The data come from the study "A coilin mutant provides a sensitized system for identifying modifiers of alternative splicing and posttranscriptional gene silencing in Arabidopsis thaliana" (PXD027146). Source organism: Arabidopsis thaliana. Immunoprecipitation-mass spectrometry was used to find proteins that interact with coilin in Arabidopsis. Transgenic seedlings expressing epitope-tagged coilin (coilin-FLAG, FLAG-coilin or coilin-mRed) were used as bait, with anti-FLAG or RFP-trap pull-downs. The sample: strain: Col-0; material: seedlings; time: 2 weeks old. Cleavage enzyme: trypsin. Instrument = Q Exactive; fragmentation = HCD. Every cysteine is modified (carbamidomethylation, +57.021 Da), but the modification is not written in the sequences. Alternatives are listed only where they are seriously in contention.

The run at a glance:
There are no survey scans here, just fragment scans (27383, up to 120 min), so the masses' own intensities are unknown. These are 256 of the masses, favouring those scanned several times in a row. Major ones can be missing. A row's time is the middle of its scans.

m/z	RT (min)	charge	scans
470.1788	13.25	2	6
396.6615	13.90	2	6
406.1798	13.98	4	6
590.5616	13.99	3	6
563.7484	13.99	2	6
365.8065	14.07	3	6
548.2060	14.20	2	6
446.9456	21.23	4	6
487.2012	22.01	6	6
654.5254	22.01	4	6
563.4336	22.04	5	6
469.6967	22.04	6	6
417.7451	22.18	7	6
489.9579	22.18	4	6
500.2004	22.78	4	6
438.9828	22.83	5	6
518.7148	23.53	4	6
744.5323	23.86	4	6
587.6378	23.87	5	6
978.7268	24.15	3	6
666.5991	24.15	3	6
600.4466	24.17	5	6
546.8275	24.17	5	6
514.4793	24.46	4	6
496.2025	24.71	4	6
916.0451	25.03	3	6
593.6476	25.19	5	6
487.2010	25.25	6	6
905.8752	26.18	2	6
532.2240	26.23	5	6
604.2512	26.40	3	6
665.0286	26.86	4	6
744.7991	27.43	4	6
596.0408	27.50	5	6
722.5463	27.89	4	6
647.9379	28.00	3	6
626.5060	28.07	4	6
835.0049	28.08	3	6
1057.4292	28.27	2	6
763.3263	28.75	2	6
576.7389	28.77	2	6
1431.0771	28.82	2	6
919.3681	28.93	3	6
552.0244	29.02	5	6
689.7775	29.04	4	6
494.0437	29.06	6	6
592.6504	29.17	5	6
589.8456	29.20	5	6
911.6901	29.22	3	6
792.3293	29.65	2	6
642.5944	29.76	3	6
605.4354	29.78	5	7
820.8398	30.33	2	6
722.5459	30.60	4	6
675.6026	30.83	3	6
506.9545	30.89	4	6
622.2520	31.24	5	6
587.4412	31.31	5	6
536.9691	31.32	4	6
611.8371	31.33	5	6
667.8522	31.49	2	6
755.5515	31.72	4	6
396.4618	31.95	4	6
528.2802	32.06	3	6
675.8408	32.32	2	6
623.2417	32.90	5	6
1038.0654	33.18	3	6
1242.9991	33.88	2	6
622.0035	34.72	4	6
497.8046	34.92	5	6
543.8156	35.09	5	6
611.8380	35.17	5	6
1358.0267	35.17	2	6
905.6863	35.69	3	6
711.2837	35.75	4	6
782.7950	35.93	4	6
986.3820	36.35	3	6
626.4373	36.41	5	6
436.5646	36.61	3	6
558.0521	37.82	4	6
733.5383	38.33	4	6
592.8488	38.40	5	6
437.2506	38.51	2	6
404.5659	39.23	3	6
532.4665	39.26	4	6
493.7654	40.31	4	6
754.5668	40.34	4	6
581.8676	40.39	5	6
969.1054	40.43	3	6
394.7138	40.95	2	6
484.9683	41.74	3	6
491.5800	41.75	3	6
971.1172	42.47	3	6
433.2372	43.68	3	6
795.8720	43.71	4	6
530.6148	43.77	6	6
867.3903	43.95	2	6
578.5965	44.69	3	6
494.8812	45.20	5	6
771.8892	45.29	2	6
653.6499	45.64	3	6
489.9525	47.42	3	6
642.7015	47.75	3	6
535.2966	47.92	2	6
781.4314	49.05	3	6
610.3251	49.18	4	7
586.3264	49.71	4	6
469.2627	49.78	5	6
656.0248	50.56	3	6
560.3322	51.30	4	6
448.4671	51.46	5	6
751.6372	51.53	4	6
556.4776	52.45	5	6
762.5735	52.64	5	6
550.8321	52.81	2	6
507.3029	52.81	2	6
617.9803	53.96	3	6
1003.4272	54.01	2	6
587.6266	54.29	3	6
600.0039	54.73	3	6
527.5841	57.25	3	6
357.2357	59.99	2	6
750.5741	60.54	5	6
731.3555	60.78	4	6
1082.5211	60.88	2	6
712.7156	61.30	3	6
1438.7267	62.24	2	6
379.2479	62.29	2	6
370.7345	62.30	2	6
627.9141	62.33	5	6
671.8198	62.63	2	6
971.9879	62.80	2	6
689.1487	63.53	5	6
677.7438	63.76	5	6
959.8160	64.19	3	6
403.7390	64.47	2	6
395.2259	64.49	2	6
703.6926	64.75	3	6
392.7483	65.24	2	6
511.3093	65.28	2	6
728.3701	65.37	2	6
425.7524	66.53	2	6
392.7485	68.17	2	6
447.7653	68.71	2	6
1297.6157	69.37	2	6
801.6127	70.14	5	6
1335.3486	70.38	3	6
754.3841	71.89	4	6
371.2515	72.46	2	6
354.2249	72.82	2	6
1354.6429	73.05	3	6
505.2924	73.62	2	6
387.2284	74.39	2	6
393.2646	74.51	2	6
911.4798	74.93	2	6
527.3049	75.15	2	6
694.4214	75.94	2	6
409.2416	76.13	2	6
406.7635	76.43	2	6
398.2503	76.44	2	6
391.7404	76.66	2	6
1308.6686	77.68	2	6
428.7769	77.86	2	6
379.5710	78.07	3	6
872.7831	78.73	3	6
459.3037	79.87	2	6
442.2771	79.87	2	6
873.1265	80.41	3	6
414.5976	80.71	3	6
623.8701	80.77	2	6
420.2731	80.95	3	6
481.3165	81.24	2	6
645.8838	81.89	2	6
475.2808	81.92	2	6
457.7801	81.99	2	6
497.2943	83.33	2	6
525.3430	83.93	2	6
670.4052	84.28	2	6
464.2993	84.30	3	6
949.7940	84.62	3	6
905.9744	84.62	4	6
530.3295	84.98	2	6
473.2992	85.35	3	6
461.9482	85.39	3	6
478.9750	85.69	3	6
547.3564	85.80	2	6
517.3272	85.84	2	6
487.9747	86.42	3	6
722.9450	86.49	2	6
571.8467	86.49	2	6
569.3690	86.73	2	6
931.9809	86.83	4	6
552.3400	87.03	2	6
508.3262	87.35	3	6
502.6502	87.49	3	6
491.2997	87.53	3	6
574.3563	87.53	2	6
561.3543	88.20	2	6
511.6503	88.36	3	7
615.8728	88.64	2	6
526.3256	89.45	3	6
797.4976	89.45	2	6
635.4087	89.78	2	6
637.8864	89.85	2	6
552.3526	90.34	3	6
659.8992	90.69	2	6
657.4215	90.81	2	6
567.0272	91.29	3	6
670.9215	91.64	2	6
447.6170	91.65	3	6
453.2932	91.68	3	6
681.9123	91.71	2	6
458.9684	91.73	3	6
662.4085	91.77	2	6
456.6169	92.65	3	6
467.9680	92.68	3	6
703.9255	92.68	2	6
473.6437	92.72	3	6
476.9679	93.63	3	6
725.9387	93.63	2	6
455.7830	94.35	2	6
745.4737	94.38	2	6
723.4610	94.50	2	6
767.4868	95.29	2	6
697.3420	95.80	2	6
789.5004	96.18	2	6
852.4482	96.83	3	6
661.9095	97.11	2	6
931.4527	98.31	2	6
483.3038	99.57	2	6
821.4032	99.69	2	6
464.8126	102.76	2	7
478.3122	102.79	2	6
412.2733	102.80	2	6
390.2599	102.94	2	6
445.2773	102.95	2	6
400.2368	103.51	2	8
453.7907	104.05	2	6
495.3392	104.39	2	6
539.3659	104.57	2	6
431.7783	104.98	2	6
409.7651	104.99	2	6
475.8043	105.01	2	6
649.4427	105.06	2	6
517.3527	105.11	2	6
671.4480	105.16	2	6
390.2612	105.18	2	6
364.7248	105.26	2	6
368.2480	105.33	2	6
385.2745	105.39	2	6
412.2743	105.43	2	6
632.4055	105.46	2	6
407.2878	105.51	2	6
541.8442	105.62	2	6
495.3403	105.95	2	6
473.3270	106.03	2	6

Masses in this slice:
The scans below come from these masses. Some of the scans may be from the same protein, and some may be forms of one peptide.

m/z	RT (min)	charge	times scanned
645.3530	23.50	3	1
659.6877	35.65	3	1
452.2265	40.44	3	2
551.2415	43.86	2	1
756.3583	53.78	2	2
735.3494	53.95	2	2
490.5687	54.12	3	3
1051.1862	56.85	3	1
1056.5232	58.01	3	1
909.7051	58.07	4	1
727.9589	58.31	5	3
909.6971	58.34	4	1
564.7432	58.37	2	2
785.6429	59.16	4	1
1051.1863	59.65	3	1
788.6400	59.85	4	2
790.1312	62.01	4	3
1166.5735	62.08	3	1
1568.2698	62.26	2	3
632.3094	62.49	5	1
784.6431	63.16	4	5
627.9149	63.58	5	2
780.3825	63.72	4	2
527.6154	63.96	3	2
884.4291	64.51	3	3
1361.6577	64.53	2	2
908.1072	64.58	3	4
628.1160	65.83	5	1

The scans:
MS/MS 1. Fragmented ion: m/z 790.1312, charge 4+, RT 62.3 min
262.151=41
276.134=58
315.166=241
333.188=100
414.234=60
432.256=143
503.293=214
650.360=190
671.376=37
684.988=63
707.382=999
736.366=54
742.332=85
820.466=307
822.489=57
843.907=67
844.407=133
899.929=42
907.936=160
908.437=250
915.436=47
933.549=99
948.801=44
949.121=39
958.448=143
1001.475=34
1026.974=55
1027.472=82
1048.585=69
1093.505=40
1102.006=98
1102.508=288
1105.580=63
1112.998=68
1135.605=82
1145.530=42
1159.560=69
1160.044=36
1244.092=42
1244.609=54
Leading candidate: unassigned

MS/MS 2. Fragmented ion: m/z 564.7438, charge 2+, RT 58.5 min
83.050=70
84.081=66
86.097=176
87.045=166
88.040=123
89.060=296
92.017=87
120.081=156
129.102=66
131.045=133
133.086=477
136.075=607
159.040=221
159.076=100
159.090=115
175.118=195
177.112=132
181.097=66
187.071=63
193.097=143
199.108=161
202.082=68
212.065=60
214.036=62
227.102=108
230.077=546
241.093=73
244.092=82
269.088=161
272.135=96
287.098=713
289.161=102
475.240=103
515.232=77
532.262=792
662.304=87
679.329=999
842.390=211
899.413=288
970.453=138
Leading candidate: [Carbamyl]-DAGYFGWNR
Estimated confidence: probable, 90%
Labelled peaks: 175.12 = y1 | 289.16 = y2 | 475.24 = y3 | 532.26 = y4 | 679.33 = y5 | 842.39 = y6 | 899.41 = y7 | 970.45 = y8 | 159.04 = b1 | 230.08 = b2 | 287.10 = b3 | 272.14 = y2-17 | 515.23 = y4-17 | 662.30 = y5-17 | 212.07 = b2-18 | 269.09 = b3-18 | 131.05 = a1 | 202.08 = a2 | 88.04 = Imm-D | 120.08 = Imm-F | 136.08 = Imm-Y | 159.09 = Imm-W

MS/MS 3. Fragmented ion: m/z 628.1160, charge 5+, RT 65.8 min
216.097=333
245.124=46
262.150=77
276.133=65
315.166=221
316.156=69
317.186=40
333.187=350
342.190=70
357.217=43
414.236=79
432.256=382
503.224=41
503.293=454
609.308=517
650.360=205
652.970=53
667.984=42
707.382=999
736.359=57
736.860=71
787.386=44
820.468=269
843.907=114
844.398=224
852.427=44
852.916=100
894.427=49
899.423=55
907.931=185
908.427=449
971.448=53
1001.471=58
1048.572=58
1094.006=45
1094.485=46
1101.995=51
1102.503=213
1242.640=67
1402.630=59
Leading candidate: SQVVKEGYTIHGN[Deamidated]TGDQWSDLLGFAVASR
Estimated confidence: possible, 60%
Also possible: SQVVKEGYTIHGNTGDQWSDLLGFAVASR isolated at M+1 [unlikely, 20%]; SQVVKEGYTIHGNTGDQ[Deamidated]WSDLLGFAVASR [unlikely, 5%]
Labelled peaks (best match): 262.15 = y2 | 333.19 = y3 | 432.26 = y4 | 503.29 = y5 | 650.36 = y6 | 707.38 = y7 | 820.47 = y8 | 1048.57 = y10 | 216.10 = b2 | 315.17 = b3 | 414.24 = b4 | 1242.64 = b11 | 844.40 = b16^2 | 908.43 = b17^2 | 1001.47 = b18^2 | 667.98 = b18^3 | 1102.50 = b20^2 | 245.12 = y2-17 | 852.92 = y16-18^2 | 899.42 = b17-18^2 | 276.13 = GFA internal

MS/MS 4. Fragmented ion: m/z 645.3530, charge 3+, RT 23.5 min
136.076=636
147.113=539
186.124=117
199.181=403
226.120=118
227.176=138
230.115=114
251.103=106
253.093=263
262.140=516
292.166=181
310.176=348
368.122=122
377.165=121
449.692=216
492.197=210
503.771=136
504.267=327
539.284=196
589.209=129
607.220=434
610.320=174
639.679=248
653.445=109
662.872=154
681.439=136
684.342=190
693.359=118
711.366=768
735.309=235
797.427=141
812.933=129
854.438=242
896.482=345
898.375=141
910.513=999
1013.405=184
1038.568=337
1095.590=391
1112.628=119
Leading candidate: LLLRGQNDQGKTATQYK
Estimated confidence: confident, 99%
Labelled peaks: 147.11 = y1 | 310.18 = y2 | 539.28 = y4 | 610.32 = y5 | 711.37 = y6 | 896.48 = y8 | 854.44 = y15^2 | 227.18 = b2 | 681.44 = b6 | 910.51 = b8 | 1038.57 = b9 | 1095.59 = b10 | 662.87 = b12^2 | 812.93 = b15^2 | 292.17 = y2-18 | 693.36 = y6-18 | 503.77 = y9-18^2 | 504.27 = y9-17^2 | 199.18 = a2 | 653.45 = a6 | 639.68 = parent-17^3 | 186.12 = GK internal | 230.12 = TQ internal | 136.08 = Imm-Y

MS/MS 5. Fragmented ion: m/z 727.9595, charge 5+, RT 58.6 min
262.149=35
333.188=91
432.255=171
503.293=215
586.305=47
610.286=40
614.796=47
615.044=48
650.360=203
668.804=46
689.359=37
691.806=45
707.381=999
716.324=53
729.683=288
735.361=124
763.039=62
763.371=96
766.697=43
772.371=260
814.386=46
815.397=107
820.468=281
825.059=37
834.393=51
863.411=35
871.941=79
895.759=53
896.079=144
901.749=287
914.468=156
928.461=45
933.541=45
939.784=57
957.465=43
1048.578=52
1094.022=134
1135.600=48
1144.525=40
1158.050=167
Leading candidate: SEQRSQVVKEGYTIHGNTGDQWSDLLGFAVASR
Estimated confidence: confident, 99%
Labelled peaks: 262.15 = y2 | 333.19 = y3 | 432.26 = y4 | 503.29 = y5 | 650.36 = y6 | 707.38 = y7 | 820.47 = y8 | 933.54 = y9 | 1048.58 = y10 | 1135.60 = y11 | 716.32 = b6 | 815.40 = b7 | 914.47 = b8 | 586.31 = b10^2 | 871.94 = b15^2 | 957.47 = b17^2 | 1094.02 = b20^2 | 729.68 = b20^3 | 1158.05 = b21^2 | 772.37 = b21^3 | 834.39 = b22^3 | 863.41 = b23^3 | 901.75 = b24^3

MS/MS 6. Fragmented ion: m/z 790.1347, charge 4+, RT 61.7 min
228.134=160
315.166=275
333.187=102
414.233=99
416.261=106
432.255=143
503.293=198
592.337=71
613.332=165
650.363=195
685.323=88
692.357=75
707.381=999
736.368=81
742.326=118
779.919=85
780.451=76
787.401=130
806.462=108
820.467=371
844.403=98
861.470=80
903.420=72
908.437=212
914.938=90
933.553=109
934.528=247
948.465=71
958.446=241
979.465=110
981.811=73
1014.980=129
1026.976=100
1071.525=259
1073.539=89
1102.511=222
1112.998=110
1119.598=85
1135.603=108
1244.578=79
Leading candidate: SQVVKEGYTIHGNTGDQWSDLLGFAVASR and a sodium ion in place of a proton (+21.982 Da), position not fixed by the fragments
Estimated confidence: possible, 40%
Labelled peaks: 333.19 = y3 | 432.26 = y4 | 503.29 = y5 | 650.36 = y6 | 707.38 = y7 | 820.47 = y8 | 933.55 = y9 | 1135.60 = y11 | 958.45 = y18^2 | 1026.98 = y19^2 | 948.47 = y26^3 | 736.37 = y27^4 | 315.17 = b3 | 414.23 = b4 | 1113.00 = b20^2 | 742.33 = b20^3 | 228.13 = QV internal

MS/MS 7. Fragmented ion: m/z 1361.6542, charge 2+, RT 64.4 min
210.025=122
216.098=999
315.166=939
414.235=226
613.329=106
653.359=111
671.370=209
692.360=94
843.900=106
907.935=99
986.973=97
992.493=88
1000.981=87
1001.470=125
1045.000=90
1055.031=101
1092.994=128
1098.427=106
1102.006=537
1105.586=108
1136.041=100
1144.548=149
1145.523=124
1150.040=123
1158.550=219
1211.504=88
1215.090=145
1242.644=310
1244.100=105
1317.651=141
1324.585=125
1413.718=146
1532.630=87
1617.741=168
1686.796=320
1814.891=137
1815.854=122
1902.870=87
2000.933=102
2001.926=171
Leading candidate: SQVVKEGYTIHGNTGDQWSDLLGFA
Estimated confidence: confident, 99%
Labelled peaks: 1617.74 = y15 | 216.10 = b2 | 315.17 = b3 | 414.24 = b4 | 671.37 = b6 | 992.49 = b9 | 1105.59 = b10 | 1242.64 = b11 | 1413.72 = b13 | 1686.80 = b16 | 843.90 = b16^2 | 907.94 = b17^2 | 2000.93 = b18 | 1000.98 = b18^2 | 1102.01 = b20^2 | 1158.55 = b21^2 | 1215.09 = b22^2 | 653.36 = b6-18 | 1092.99 = b20-18^2 | 1150.04 = b21-17^2 | 2001.93 = b18 isotope

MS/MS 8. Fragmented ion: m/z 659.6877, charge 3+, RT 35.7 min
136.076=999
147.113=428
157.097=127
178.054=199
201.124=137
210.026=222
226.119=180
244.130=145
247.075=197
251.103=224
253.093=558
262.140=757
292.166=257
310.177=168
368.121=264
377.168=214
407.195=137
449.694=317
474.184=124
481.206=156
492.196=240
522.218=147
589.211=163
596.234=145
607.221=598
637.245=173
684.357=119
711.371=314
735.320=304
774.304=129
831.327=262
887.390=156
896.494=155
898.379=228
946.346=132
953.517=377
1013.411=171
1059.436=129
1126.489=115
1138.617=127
Leading candidate: [Carbamyl]-LLLRGQNDQGKTATQYK
Estimated confidence: possible, 40%
Labelled peaks: 147.11 = y1 | 310.18 = y2 | 711.37 = y6 | 896.49 = y8 | 157.10 = b1 | 953.52 = b8 | 292.17 = y2-18 | 136.08 = Imm-Y

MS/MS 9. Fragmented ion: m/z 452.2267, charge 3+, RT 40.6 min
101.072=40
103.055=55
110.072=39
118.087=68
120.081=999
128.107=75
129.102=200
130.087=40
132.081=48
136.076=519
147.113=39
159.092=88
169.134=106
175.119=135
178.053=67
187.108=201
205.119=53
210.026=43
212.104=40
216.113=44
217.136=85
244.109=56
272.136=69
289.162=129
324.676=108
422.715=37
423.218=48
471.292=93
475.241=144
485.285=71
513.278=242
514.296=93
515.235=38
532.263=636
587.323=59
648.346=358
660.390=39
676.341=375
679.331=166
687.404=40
Relative to scan 2, the neutral mass is about 226.19 Da heavier. The peaks in common include that scan's y1, y2, y3, y4 and y5. Shifted by that mass: scan 2's b3 to 513.28 (b5 here).
Leading candidate: LRDAGYFGWNR
Estimated confidence: confident, 99%
Labelled peaks: 175.12 = y1 | 289.16 = y2 | 475.24 = y3 | 532.26 = y4 | 679.33 = y5 | 513.28 = b5 | 676.34 = b6 | 272.14 = y2-17 | 515.24 = y4-17 | 485.29 = a5 | 648.35 = a6 | 216.11 = GW-28 internal | 244.11 = GW internal | 120.08 = Imm-F | 136.08 = Imm-Y | 159.09 = Imm-W

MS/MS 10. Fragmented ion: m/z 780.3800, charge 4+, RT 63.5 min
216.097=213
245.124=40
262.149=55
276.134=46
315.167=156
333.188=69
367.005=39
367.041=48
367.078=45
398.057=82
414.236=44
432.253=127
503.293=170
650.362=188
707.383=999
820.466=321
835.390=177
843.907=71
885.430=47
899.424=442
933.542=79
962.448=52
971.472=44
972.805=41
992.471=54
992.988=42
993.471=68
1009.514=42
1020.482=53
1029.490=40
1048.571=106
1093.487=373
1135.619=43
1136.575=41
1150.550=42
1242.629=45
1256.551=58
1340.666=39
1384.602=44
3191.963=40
Against scan 7, the neutral mass is about 396.20 Da heavier. Recurring here: scan 7's b2, b3, b4 and b11.
Leading candidate: SQVVKEGYTIHGN[Ammonia-loss]TGDQWSDLLGFAVASR
Estimated confidence: possible, 55%
Also possible: SQVVKEGYTIHGNTGDQ[Ammonia-loss]WSDLLGFAVASR [unlikely, 10%]
Labelled peaks (best match): 262.15 = y2 | 333.19 = y3 | 432.25 = y4 | 503.29 = y5 | 650.36 = y6 | 707.38 = y7 | 820.47 = y8 | 933.54 = y9 | 1048.57 = y10 | 1135.62 = y11 | 216.10 = b2 | 315.17 = b3 | 414.24 = b4 | 1242.63 = b11 | 835.39 = b16^2 | 899.42 = b17^2 | 992.47 = b18^2 | 1093.49 = b20^2 | 245.12 = y2-17 | 276.13 = GFA internal

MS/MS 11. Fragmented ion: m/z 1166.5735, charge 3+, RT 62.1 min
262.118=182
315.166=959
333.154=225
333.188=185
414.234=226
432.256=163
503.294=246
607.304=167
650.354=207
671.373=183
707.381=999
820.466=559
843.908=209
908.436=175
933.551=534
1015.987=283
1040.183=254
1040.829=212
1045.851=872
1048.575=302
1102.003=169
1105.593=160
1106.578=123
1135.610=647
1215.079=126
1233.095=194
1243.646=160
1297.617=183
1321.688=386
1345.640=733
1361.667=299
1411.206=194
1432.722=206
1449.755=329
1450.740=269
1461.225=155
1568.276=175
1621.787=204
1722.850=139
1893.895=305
Against scan 7, this peptide measures about 775.40 Da heavier. Shared peaks include scan 7's b3, b4, b6, b10, b16^2, b20^2 and b22^2.
Leading candidate: SQVVKEGYTIHGNTGDQWSDLLGFAVASRSFK
Estimated confidence: possible, 60%
Labelled peaks: 315.17 = b3 | 414.23 = b4 | 671.37 = b6 | 1105.59 = b10 | 843.91 = b16^2 | 1102.00 = b20^2 | 1215.08 = b22^2

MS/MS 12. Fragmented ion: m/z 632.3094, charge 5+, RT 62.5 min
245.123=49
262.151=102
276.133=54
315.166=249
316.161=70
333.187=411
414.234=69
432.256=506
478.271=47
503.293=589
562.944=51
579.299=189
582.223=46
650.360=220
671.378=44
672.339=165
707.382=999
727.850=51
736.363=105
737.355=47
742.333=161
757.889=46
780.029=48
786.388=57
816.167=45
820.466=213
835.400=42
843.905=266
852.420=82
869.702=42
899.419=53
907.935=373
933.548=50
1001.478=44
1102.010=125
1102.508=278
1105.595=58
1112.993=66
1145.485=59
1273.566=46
Compared with scan 7, the neutral mass is about 435.22 Da heavier. Shared peaks include that scan's b3, b4, b10, b16^2 and b17^2.
Leading candidate: SQVVKEGYTIHGNTGDQWSDLLGFAVASR with a sodium ion in place of a proton (+21.982 Da); the site is not settled
Estimated confidence: probable, 90%
Labelled peaks: 262.15 = y2 | 333.19 = y3 | 432.26 = y4 | 503.29 = y5 | 650.36 = y6 | 707.38 = y7 | 820.47 = y8 | 933.55 = y9 | 579.30 = y11^2 | 672.34 = y12^2 | 736.36 = y13^2 | 315.17 = b3 | 414.23 = b4 | 1105.60 = b10 | 757.89 = b14^2 | 786.39 = b15^2 | 843.91 = b16^2 | 562.94 = b16^3 | 907.94 = b17^2 | 1112.99 = b20^2 | 742.33 = b20^3 | 780.03 = b21^3 | 245.12 = y2-17 | 316.16 = y3-17 | 727.85 = y13-17^2 | 835.40 = b16-17^2 | 899.42 = b17-17^2 | 276.13 = GFA internal

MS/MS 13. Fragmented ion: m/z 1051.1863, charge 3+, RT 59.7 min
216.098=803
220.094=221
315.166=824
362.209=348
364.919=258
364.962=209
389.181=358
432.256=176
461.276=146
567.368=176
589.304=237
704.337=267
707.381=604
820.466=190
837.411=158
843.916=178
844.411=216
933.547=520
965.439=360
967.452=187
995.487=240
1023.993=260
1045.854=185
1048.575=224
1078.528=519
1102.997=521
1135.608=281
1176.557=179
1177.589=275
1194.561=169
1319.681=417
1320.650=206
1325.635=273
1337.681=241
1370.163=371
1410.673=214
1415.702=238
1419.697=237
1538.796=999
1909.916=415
Leading candidate: SQVVKEGYTIHGNTGDQW[Oxidation]SDLLGFAVASR
Estimated confidence: possible, 40%
Labelled peaks: 432.26 = y4 | 707.38 = y7 | 820.47 = y8 | 933.55 = y9 | 1048.58 = y10 | 1135.61 = y11 | 1337.68 = y12 | 1909.92 = y18 | 1023.99 = y19^2 | 216.10 = b2 | 315.17 = b3 | 843.92 = b16^2 | 1319.68 = y12-18 | 1320.65 = y12-17 | 1410.67 = y26-17^2 | 844.41 = b16^2 isotope

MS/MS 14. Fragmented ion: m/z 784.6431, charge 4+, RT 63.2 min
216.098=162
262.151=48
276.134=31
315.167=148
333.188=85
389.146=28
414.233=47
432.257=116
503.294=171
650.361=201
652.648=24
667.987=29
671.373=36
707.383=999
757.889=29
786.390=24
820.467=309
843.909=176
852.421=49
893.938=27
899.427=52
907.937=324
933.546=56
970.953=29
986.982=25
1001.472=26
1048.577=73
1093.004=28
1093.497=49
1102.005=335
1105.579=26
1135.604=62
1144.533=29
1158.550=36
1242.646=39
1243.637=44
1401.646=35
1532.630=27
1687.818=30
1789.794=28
Relative to scan 12, the neutral mass is about 21.97 Da lighter. The peaks in common include that scan's y2, y3, y4, y5, y6, y7, y8 and y9. Shifted by that mass, divided by the ion's charge: scan 12's b20^2 to 1102.01.
Leading candidate: SQVVKEGYTIHGNTGDQWSDLLGFAVASR
Estimated confidence: confident, 99%
Labelled peaks: 262.15 = y2 | 333.19 = y3 | 432.26 = y4 | 503.29 = y5 | 650.36 = y6 | 707.38 = y7 | 820.47 = y8 | 933.55 = y9 | 1048.58 = y10 | 1135.60 = y11 | 216.10 = b2 | 315.17 = b3 | 414.23 = b4 | 671.37 = b6 | 1105.58 = b10 | 1242.65 = b11 | 757.89 = b14^2 | 786.39 = b15^2 | 843.91 = b16^2 | 907.94 = b17^2 | 1102.01 = b20^2 | 1158.55 = b21^2 | 899.43 = b17-17^2 | 1093.00 = b20-18^2 | 1093.50 = b20-17^2 | 276.13 = GFA internal | 389.15 = WSD internal

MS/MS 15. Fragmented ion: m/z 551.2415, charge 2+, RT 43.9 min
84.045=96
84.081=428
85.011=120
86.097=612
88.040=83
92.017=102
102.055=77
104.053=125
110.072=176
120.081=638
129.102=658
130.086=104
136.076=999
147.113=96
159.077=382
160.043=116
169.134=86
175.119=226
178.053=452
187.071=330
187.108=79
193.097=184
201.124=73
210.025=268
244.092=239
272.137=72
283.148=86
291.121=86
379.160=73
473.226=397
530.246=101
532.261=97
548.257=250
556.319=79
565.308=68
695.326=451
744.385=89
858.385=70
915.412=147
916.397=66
Leading candidate: DAGYFGW[Oxidation]NR
Estimated confidence: likely, 75%
Labelled peaks: 175.12 = y1 | 548.26 = y4 | 695.33 = y5 | 858.39 = y6 | 915.41 = y7 | 187.07 = b2 | 244.09 = b3 | 272.14 = y2-17 | 473.23 = y3-18 | 530.25 = y4-18 | 88.04 = a1 | 159.08 = a2 | 120.08 = Imm-F | 136.08 = Imm-Y

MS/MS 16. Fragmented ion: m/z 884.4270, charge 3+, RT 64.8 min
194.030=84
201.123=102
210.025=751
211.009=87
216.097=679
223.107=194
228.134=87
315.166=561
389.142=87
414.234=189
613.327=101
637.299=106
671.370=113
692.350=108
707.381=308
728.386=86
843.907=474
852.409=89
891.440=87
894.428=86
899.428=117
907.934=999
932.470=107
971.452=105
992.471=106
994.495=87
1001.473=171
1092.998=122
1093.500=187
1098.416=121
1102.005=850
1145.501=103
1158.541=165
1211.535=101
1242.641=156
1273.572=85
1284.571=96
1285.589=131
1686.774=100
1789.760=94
Against scan 7, this peptide measures about 71.03 Da lighter. Recurring here: scan 7's b3, b4, b6, b11, b16^2, b17^2, b20^2 and b21^2.
Leading candidate: SQVVKEGYTIHGNTGDQWSDLLGF
Estimated confidence: confident, 99%
Labelled peaks: 223.11 = y2 | 216.10 = b2 | 315.17 = b3 | 414.23 = b4 | 671.37 = b6 | 728.39 = b7 | 1242.64 = b11 | 843.91 = b16^2 | 907.93 = b17^2 | 1102.01 = b20^2 | 1158.54 = b21^2 | 899.43 = b17-17^2 | 992.47 = b18-17^2 | 1093.00 = b20-18^2 | 1093.50 = b20-17^2 | 228.13 = QV internal | 389.14 = WSD internal

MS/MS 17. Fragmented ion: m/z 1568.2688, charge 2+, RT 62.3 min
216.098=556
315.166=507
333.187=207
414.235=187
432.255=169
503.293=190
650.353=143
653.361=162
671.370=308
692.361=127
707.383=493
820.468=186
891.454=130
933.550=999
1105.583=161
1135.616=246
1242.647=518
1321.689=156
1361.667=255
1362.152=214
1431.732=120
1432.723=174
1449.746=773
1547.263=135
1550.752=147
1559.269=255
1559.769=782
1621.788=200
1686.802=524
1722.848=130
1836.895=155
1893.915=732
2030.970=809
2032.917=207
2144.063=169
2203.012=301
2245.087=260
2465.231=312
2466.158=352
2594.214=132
Same neutral mass as scan 14, at another charge. The peaks in common include scan 14's y3, y4, y5, y6, y7, y8, y9 and y11.
Leading candidate: SQVVKEGYTIHGNTGDQWSDLLGFAVASR
Estimated confidence: probable, 90%
Labelled peaks: 333.19 = y3 | 432.26 = y4 | 503.29 = y5 | 650.35 = y6 | 707.38 = y7 | 820.47 = y8 | 933.55 = y9 | 1135.62 = y11 | 1321.69 = y12 | 1449.75 = y13 | 1621.79 = y15 | 1722.85 = y16 | 1836.90 = y17 | 1893.92 = y18 | 2030.97 = y19 | 2144.06 = y20 | 2245.09 = y21 | 2594.21 = y24 | 1361.67 = y25^2 | 216.10 = b2 | 315.17 = b3 | 414.24 = b4 | 671.37 = b6 | 891.45 = b8 | 1105.58 = b10 | 1242.65 = b11 | 1686.80 = b16 | 2203.01 = b20 | 1431.73 = y13-18 | 1432.72 = y13-17 | 653.36 = b6-18 | 1559.27 = parent-18^2 | 1559.77 = parent-17^2

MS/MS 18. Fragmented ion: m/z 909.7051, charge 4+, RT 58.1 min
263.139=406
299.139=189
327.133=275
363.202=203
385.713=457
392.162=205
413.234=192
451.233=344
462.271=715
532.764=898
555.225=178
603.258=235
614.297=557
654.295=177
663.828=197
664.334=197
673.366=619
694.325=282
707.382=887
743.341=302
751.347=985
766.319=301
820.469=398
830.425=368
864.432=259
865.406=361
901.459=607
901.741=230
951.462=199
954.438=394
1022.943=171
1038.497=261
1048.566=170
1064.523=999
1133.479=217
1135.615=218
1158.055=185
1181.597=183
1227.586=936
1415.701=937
Same neutral mass as scan 5, at another charge. The peaks in common include that scan's b21^2, b24^3, y7, y8, y10 and y11.
Leading candidate: SEQRSQVVKEGYTIHGNTGDQWSDLLGFAVASR
Estimated confidence: possible, 60%
Labelled peaks: 707.38 = y7 | 820.47 = y8 | 1048.57 = y10 | 1135.62 = y11 | 865.41 = y24^3 | 1158.06 = b21^2 | 901.74 = b24^3 | 327.13 = b3-18

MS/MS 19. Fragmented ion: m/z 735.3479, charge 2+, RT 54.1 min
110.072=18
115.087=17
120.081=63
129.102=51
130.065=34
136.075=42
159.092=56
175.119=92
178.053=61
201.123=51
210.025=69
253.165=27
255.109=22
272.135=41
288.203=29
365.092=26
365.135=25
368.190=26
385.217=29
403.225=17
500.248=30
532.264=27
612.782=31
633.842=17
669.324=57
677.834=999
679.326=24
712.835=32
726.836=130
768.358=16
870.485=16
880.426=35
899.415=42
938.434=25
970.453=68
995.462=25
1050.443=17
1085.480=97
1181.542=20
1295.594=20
Relative to scan 9, the neutral mass is about 115.02 Da heavier. Shared peaks include scan 9's y1, y4 and y5.
Leading candidate: N[Deamidated]LRDAGYFGWNR
Estimated confidence: confident, 99%
Labelled peaks: 175.12 = y1 | 532.26 = y4 | 679.33 = y5 | 899.42 = y7 | 970.45 = y8 | 1085.48 = y9 | 677.83 = y11^2 | 385.22 = b3 | 500.25 = b4 | 938.43 = b8 | 995.46 = b9 | 1181.54 = b10 | 1295.59 = b11 | 272.14 = y2-17 | 612.78 = y10-17^2 | 669.32 = y11-17^2 | 368.19 = b3-17 | 201.12 = a2 | 726.84 = parent-17^2 | 120.08 = Imm-F | 136.08 = Imm-Y | 159.09 = Imm-W

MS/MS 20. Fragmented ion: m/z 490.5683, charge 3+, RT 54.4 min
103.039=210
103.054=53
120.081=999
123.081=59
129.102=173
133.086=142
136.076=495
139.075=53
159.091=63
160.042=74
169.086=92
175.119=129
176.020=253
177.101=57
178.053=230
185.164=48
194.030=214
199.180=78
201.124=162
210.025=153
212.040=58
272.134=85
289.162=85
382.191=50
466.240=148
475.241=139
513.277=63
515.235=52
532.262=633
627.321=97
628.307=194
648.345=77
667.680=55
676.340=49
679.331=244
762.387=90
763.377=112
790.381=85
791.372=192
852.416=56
Same neutral mass as scan 19, at another charge and at about the same time. Shared peaks include scan 19's y1, y4 and y5.
Leading candidate: N[Deamidated]LRDAGYFGWNR
Estimated confidence: probable, 95%
Labelled peaks: 175.12 = y1 | 289.16 = y2 | 475.24 = y3 | 532.26 = y4 | 679.33 = y5 | 628.31 = b6 | 791.37 = b7 | 272.13 = y2-17 | 515.24 = y4-17 | 201.12 = a2 | 763.38 = a7 | 120.08 = Imm-F | 136.08 = Imm-Y | 159.09 = Imm-W

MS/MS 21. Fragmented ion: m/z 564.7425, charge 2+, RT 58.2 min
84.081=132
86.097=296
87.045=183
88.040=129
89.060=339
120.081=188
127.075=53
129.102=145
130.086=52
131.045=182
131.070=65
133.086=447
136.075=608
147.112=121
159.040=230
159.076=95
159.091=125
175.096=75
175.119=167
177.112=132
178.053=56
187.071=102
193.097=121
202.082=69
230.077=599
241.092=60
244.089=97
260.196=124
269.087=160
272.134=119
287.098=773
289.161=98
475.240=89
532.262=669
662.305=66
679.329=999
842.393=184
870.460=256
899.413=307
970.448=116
Same precursor as scan 2 and at about the same time. The peaks in common include scan 2's y1, y2, y3, y4, y5, y6, y7 and y8.
Leading candidate: [Carbamyl]-DAGYFGWNR
Estimated confidence: probable, 90%
Labelled peaks: 175.12 = y1 | 289.16 = y2 | 475.24 = y3 | 532.26 = y4 | 679.33 = y5 | 842.39 = y6 | 899.41 = y7 | 970.45 = y8 | 159.04 = b1 | 230.08 = b2 | 287.10 = b3 | 272.13 = y2-17 | 662.31 = y5-17 | 269.09 = b3-18 | 131.05 = a1 | 202.08 = a2 | 88.04 = Imm-D | 120.08 = Imm-F | 136.08 = Imm-Y | 159.09 = Imm-W

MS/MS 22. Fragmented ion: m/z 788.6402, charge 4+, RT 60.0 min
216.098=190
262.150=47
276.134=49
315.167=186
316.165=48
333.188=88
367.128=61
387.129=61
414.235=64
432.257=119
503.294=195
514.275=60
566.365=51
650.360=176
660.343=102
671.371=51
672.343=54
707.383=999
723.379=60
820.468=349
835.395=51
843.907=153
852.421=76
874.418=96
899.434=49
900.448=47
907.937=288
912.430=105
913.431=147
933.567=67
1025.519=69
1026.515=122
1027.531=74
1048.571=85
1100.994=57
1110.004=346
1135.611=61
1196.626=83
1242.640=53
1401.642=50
Compared with scan 14, this peptide measures about 15.99 Da heavier. Recurring here: scan 14's y3, y4, y5, y6, y7, y8, y10 and y11. Shifted by that mass, divided by the ion's charge: scan 14's b20^2 to 1110.00.
Leading candidate: SQVVKEGYTIHGNTGDQW[Oxidation]SDLLGFAVASR
Estimated confidence: probable, 90%
Labelled peaks: 262.15 = y2 | 333.19 = y3 | 432.26 = y4 | 503.29 = y5 | 650.36 = y6 | 707.38 = y7 | 820.47 = y8 | 1048.57 = y10 | 1135.61 = y11 | 216.10 = b2 | 315.17 = b3 | 414.24 = b4 | 671.37 = b6 | 1242.64 = b11 | 843.91 = b16^2 | 907.94 = b17^2 | 1110.00 = b20^2 | 316.17 = y3-17 | 660.34 = y12-18^2 | 835.40 = b16-17^2 | 1100.99 = b20-18^2 | 276.13 = GFA internal

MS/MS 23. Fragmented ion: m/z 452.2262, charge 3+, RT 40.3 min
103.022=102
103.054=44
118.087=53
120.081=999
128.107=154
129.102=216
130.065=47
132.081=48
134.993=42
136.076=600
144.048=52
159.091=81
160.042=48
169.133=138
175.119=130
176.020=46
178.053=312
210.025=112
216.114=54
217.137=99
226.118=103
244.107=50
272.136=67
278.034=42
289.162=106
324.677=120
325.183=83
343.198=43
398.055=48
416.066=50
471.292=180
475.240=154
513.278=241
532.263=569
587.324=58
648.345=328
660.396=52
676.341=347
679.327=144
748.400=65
Same precursor as scan 9 and at about the same time. Recurring here: scan 9's b5, b6, y1, y2, y3, y4 and y5.
Leading candidate: LRDAGYFGWNR
Estimated confidence: confident, 99%
Labelled peaks: 175.12 = y1 | 289.16 = y2 | 475.24 = y3 | 532.26 = y4 | 679.33 = y5 | 513.28 = b5 | 676.34 = b6 | 272.14 = y2-17 | 648.35 = a6 | 216.11 = GW-28 internal | 244.11 = GW internal | 120.08 = Imm-F | 136.08 = Imm-Y | 159.09 = Imm-W

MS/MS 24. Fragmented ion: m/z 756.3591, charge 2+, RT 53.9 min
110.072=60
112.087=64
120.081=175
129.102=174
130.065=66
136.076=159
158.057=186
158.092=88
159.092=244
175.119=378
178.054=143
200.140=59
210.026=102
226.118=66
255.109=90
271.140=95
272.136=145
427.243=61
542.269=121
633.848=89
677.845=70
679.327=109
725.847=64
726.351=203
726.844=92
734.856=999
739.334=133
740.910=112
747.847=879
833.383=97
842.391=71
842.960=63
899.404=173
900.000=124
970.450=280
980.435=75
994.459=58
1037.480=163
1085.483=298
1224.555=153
Relative to scan 2, the neutral mass is about 383.23 Da heavier. The peaks in common include scan 2's y1, y5, y6, y7 and y8. Moved by the same mass: scan 2's b1 to 542.27 (b4 here).
Leading candidate: [Carbamyl]-NLRDAGYFGWNR
Estimated confidence: probable, 90%
Labelled peaks: 175.12 = y1 | 679.33 = y5 | 842.39 = y6 | 899.40 = y7 | 970.45 = y8 | 1085.48 = y9 | 677.85 = y11^2 | 158.06 = b1 | 271.14 = b2 | 427.24 = b3 | 542.27 = b4 | 833.38 = b7 | 1037.48 = b9 | 158.09 = y1-17 | 272.14 = y2-17 | 1224.56 = y10-17 | 747.85 = parent-17^2 | 112.09 = Imm-R-17 | 120.08 = Imm-F | 136.08 = Imm-Y | 159.09 = Imm-W

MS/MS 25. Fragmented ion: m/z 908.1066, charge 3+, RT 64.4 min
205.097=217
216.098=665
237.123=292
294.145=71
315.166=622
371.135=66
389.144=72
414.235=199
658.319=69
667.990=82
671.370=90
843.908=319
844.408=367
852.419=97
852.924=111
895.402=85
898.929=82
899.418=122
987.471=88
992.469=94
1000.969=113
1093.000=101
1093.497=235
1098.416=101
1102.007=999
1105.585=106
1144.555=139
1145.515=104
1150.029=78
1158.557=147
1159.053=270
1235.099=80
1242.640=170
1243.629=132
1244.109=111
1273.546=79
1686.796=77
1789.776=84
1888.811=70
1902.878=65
Same neutral mass as scan 7, in a different charge state and at about the same time. Recurring here: that scan's b6, b10, b11, b16, b16^2, b18^2, b20^2 and b21^2.
Leading candidate: SQVVKEGYTIHGNTGDQWSDLLGFA
Estimated confidence: confident, 99%
Labelled peaks: 237.12 = y2 | 294.15 = y3 | 216.10 = b2 | 315.17 = b3 | 414.24 = b4 | 671.37 = b6 | 1105.59 = b10 | 1242.64 = b11 | 1686.80 = b16 | 843.91 = b16^2 | 1000.97 = b18^2 | 1102.01 = b20^2 | 1158.56 = b21^2 | 898.93 = b17-18^2 | 899.42 = b17-17^2 | 992.47 = b18-17^2 | 1093.00 = b20-18^2 | 1093.50 = b20-17^2 | 1150.03 = b21-17^2 | 1235.10 = b23-17^2 | 205.10 = GF internal | 371.14 = WSD-18 internal | 389.14 = WSD internal | 844.41 = b16^2 isotope | 1159.05 = b21^2 isotope

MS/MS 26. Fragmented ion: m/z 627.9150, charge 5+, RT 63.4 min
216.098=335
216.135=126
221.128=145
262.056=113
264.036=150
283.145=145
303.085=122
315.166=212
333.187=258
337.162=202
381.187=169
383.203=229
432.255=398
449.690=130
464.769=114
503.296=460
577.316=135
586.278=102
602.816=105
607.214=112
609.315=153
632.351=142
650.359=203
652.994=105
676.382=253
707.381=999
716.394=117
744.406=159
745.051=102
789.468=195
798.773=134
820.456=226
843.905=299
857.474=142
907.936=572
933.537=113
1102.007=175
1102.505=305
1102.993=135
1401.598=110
The same neutral mass as scan 14, at another charge and at about the same time. The peaks in common include scan 14's b20^2, y3, y4, y5, y6, y7, y8 and y9.
Leading candidate: SQVVKEGYTIHGNTGDQWSDLLGFAVASR
Estimated confidence: probable, 90%
Labelled peaks: 333.19 = y3 | 432.26 = y4 | 503.30 = y5 | 650.36 = y6 | 707.38 = y7 | 820.46 = y8 | 933.54 = y9 | 216.10 = b2 | 315.17 = b3 | 843.91 = b16^2 | 907.94 = b17^2 | 1102.01 = b20^2 | 632.35 = y6-18 | 1102.51 = b20^2 isotope

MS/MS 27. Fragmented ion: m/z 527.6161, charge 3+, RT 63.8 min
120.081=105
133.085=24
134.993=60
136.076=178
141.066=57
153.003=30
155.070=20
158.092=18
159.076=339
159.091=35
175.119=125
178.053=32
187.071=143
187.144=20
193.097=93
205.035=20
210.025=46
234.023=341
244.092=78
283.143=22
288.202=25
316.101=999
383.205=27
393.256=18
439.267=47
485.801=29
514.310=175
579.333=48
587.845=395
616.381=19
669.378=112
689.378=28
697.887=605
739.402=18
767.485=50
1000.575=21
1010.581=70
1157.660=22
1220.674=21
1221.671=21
Leading candidate: DAGYFGWNRLLLR
Estimated confidence: confident, 99%
Labelled peaks: 175.12 = y1 | 288.20 = y2 | 485.80 = y7^2 | 514.31 = y8^2 | 587.85 = y9^2 | 669.38 = y10^2 | 697.89 = y11^2 | 187.07 = b2 | 244.09 = b3 | 158.09 = y1-17 | 767.49 = y6-17 | 1010.58 = y8-17 | 1157.66 = y9-17 | 579.33 = y9-17^2 | 689.38 = y11-17^2 | 159.08 = a2 | 120.08 = Imm-F | 136.08 = Imm-Y | 159.09 = Imm-W

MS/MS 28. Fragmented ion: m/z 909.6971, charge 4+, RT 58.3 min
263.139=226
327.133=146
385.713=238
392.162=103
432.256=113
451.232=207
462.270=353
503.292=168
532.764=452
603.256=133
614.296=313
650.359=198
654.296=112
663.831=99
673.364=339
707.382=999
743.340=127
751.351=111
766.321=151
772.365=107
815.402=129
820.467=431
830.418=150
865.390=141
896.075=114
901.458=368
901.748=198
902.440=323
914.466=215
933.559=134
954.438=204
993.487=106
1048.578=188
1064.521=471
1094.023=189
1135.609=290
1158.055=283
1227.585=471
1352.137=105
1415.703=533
The same neutral mass as scan 5, at another charge and at about the same time. Shared peaks include scan 5's y4, y5, y6, y7, y8, y9, y10 and y11.
Leading candidate: SEQRSQVVKEGYTIHGNTGDQWSDLLGFAVASR
Estimated confidence: probable, 90%
Labelled peaks: 432.26 = y4 | 503.29 = y5 | 650.36 = y6 | 707.38 = y7 | 820.47 = y8 | 933.56 = y9 | 1048.58 = y10 | 1135.61 = y11 | 815.40 = b7 | 914.47 = b8 | 1094.02 = b20^2 | 1158.06 = b21^2 | 772.37 = b21^3 | 901.75 = b24^3 | 327.13 = b3-18

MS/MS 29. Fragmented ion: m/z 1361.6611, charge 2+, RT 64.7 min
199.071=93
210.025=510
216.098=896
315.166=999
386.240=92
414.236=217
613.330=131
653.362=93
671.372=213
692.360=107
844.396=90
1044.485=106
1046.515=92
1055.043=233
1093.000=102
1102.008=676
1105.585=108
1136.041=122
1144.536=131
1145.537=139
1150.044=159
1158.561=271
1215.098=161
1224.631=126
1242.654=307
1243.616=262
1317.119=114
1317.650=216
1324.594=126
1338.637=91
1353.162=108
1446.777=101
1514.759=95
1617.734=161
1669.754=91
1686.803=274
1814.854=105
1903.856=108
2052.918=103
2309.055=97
Same neutral mass as scan 25, at another charge and at about the same time. Shared peaks include that scan's b3, b4, b6, b10, b11, b16, b20^2 and b21^2.
Leading candidate: SQVVKEGYTIHGNTGDQWSDLLGFA
Estimated confidence: confident, 99%
Labelled peaks: 1617.73 = y15 | 2309.06 = y21 | 216.10 = b2 | 315.17 = b3 | 414.24 = b4 | 671.37 = b6 | 1105.59 = b10 | 1242.65 = b11 | 1514.76 = b14 | 1686.80 = b16 | 1814.85 = b17 | 1044.49 = b19^2 | 1102.01 = b20^2 | 1158.56 = b21^2 | 1215.10 = b22^2 | 1243.62 = b23^2 | 1317.12 = b24^2 | 199.07 = b2-17 | 653.36 = b6-18 | 1224.63 = b11-18 | 1669.75 = b16-17 | 1093.00 = b20-18^2 | 1150.04 = b21-17^2 | 386.24 = a4 | 1353.16 = parent-17^2

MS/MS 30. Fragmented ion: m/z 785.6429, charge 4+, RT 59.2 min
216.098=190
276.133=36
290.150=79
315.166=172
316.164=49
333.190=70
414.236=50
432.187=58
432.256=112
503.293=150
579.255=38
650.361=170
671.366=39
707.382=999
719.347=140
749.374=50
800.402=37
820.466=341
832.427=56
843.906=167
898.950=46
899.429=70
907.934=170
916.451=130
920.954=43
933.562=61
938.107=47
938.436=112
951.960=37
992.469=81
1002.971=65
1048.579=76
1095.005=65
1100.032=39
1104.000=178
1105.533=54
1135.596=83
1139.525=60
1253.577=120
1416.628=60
Against scan 14, the neutral mass is about 4.00 Da heavier. Recurring here: scan 14's b17^2, y3, y4, y5, y6, y7, y8 and y10. Shifted by that mass, divided by the ion's charge: scan 14's b20^2 to 1104.00.
Leading candidate: SQVVKEGYTIHGNTGDQW[Trp->Kynurenin]SDLLGFAVASR
Estimated confidence: probable, 90%
Labelled peaks: 333.19 = y3 | 432.26 = y4 | 503.29 = y5 | 650.36 = y6 | 707.38 = y7 | 820.47 = y8 | 1048.58 = y10 | 216.10 = b2 | 315.17 = b3 | 414.24 = b4 | 671.37 = b6 | 843.91 = b16^2 | 907.93 = b17^2 | 1002.97 = b18^2 | 1104.00 = b20^2 | 316.16 = y3-17 | 749.37 = b14-17^2 | 899.43 = b17-17^2 | 1095.01 = b20-18^2 | 276.13 = GFA internal

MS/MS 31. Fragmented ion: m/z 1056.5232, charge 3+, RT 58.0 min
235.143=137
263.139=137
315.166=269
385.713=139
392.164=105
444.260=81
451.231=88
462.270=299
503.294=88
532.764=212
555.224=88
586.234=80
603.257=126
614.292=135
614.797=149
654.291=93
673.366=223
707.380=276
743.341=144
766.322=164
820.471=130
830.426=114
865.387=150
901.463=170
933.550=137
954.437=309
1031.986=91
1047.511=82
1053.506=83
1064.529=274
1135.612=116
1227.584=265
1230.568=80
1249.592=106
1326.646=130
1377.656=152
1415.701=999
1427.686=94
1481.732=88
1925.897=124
Leading candidate: SQVVKEGYTIHGNTGDQW[Dioxidation]SDLLGFAVASR
Estimated confidence: possible, 40%
Labelled peaks: 503.29 = y5 | 707.38 = y7 | 820.47 = y8 | 933.55 = y9 | 1135.61 = y11 | 1481.73 = y13 | 1925.90 = y18 | 1031.99 = y19^2 | 1377.66 = y25^2 | 315.17 = b3 | 954.44 = y18-18^2

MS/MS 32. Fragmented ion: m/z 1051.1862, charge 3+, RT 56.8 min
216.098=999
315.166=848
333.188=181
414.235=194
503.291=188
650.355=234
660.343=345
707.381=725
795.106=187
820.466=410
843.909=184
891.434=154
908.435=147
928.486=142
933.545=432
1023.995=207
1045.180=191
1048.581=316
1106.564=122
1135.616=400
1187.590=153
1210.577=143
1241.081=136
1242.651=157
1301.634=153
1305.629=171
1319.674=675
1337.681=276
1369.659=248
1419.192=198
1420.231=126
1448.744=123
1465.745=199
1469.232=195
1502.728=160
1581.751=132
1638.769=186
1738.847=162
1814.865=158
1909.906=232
Same neutral mass as scan 22, in a different charge state, but 3 min earlier. Shared peaks include that scan's b16^2, y3, y5, y6, y7, y8, y10 and y11.
Leading candidate: SQVVKEGYTIHGNTGDQW[Oxidation]SDLLGFAVASR
Estimated confidence: probable, 90%
Labelled peaks: 333.19 = y3 | 503.29 = y5 | 650.36 = y6 | 707.38 = y7 | 820.47 = y8 | 933.55 = y9 | 1048.58 = y10 | 1135.62 = y11 | 1337.68 = y12 | 1465.75 = y13 | 1738.85 = y16 | 1909.91 = y18 | 1024.00 = y19^2 | 1241.08 = y23^2 | 1305.63 = y24^2 | 1369.66 = y25^2 | 1419.19 = y26^2 | 216.10 = b2 | 315.17 = b3 | 414.24 = b4 | 1242.65 = b11 | 843.91 = b16^2 | 1814.87 = b17 | 1319.67 = y12-18 | 660.34 = y12-18^2 | 1045.18 = parent-18^3

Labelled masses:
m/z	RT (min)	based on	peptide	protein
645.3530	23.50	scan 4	LLLRGQNDQGKTATQYK	hypothetical protein (A0A7G2F1H0)
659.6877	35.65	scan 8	[Carbamyl]-LLLRGQNDQGKTATQYK (only a guess)	hypothetical protein (A0A7G2F1H0), if the peptide is right
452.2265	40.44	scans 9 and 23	LRDAGYFGWNR	hypothetical protein (A0A7G2F1H0)
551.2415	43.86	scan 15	DAGYFGW[Oxidation]NR (uncertain)	hypothetical protein (A0A7G2F1H0), if the peptide is right
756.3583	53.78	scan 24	[Carbamyl]-NLRDAGYFGWNR	hypothetical protein (A0A7G2F1H0)
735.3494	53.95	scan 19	N[Deamidated]LRDAGYFGWNR	hypothetical protein (A0A7G2F1H0)
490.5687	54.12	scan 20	N[Deamidated]LRDAGYFGWNR	hypothetical protein (A0A7G2F1H0)
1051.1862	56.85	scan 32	SQVVKEGYTIHGNTGDQW[Oxidation]SDLLGFAVASR	hypothetical protein (A0A7G2F1H0)
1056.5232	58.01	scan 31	SQVVKEGYTIHGNTGDQW[Dioxidation]SDLLGFAVASR (only a guess)	hypothetical protein (A0A7G2F1H0), if the peptide is right
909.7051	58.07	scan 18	SEQRSQVVKEGYTIHGNTGDQWSDLLGFAVASR (uncertain)	hypothetical protein (A0A7G2F1H0), if the peptide is right
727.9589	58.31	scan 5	SEQRSQVVKEGYTIHGNTGDQWSDLLGFAVASR	hypothetical protein (A0A7G2F1H0)
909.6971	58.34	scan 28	SEQRSQVVKEGYTIHGNTGDQWSDLLGFAVASR	hypothetical protein (A0A7G2F1H0)
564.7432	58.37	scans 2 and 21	[Carbamyl]-DAGYFGWNR	hypothetical protein (A0A7G2F1H0)
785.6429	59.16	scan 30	SQVVKEGYTIHGNTGDQW[Trp->Kynurenin]SDLLGFAVASR	hypothetical protein (A0A7G2F1H0)
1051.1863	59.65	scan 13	SQVVKEGYTIHGNTGDQW[Oxidation]SDLLGFAVASR (only a guess)	hypothetical protein (A0A7G2F1H0), if the peptide is right
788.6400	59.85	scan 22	SQVVKEGYTIHGNTGDQW[Oxidation]SDLLGFAVASR	hypothetical protein (A0A7G2F1H0)
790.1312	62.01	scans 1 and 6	SQVVKEGYTIHGNTGDQWSDLLGFAVASR, carrying a sodium ion in place of a proton (+21.982 Da) at an undetermined site (only a guess)	hypothetical protein (A0A7G2F1H0), if the peptide is right
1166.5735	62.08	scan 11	SQVVKEGYTIHGNTGDQWSDLLGFAVASRSFK (uncertain)	hypothetical protein (A0A7G2F1H0), if the peptide is right
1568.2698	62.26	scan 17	SQVVKEGYTIHGNTGDQWSDLLGFAVASR	hypothetical protein (A0A7G2F1H0)
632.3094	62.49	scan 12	SQVVKEGYTIHGNTGDQWSDLLGFAVASR with a sodium ion in place of a proton (+21.982 Da); the site is not settled	hypothetical protein (A0A7G2F1H0)
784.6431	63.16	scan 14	SQVVKEGYTIHGNTGDQWSDLLGFAVASR	hypothetical protein (A0A7G2F1H0)
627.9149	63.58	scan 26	SQVVKEGYTIHGNTGDQWSDLLGFAVASR	hypothetical protein (A0A7G2F1H0)
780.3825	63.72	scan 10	SQVVKEGYTIHGN[Ammonia-loss]TGDQWSDLLGFAVASR (uncertain)	hypothetical protein (A0A7G2F1H0), if the peptide is right
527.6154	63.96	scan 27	DAGYFGWNRLLLR	hypothetical protein (A0A7G2F1H0)
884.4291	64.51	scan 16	SQVVKEGYTIHGNTGDQWSDLLGF	hypothetical protein (A0A7G2F1H0)
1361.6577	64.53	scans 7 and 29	SQVVKEGYTIHGNTGDQWSDLLGFA	hypothetical protein (A0A7G2F1H0)
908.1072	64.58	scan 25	SQVVKEGYTIHGNTGDQWSDLLGFA	hypothetical protein (A0A7G2F1H0)
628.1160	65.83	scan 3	SQVVKEGYTIHGN[Deamidated]TGDQWSDLLGFAVASR (modification uncertain)	hypothetical protein (A0A7G2F1H0)

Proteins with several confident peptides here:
- Scans 2, 3, 4, 5, 7, 9, 12, 14, 16, 17, 19, 20, 21, 22, 23, 24, 25, 26, 27, 28, 29, 30 and 32: 9 peptides of hypothetical protein (AT9943_LOCUS17021, A0A7G2F1H0). These scans cover residues 183-244 of its 501 residues. Scans 6, 8, 10, 11, 13, 15, 18 and 31 may belong here too.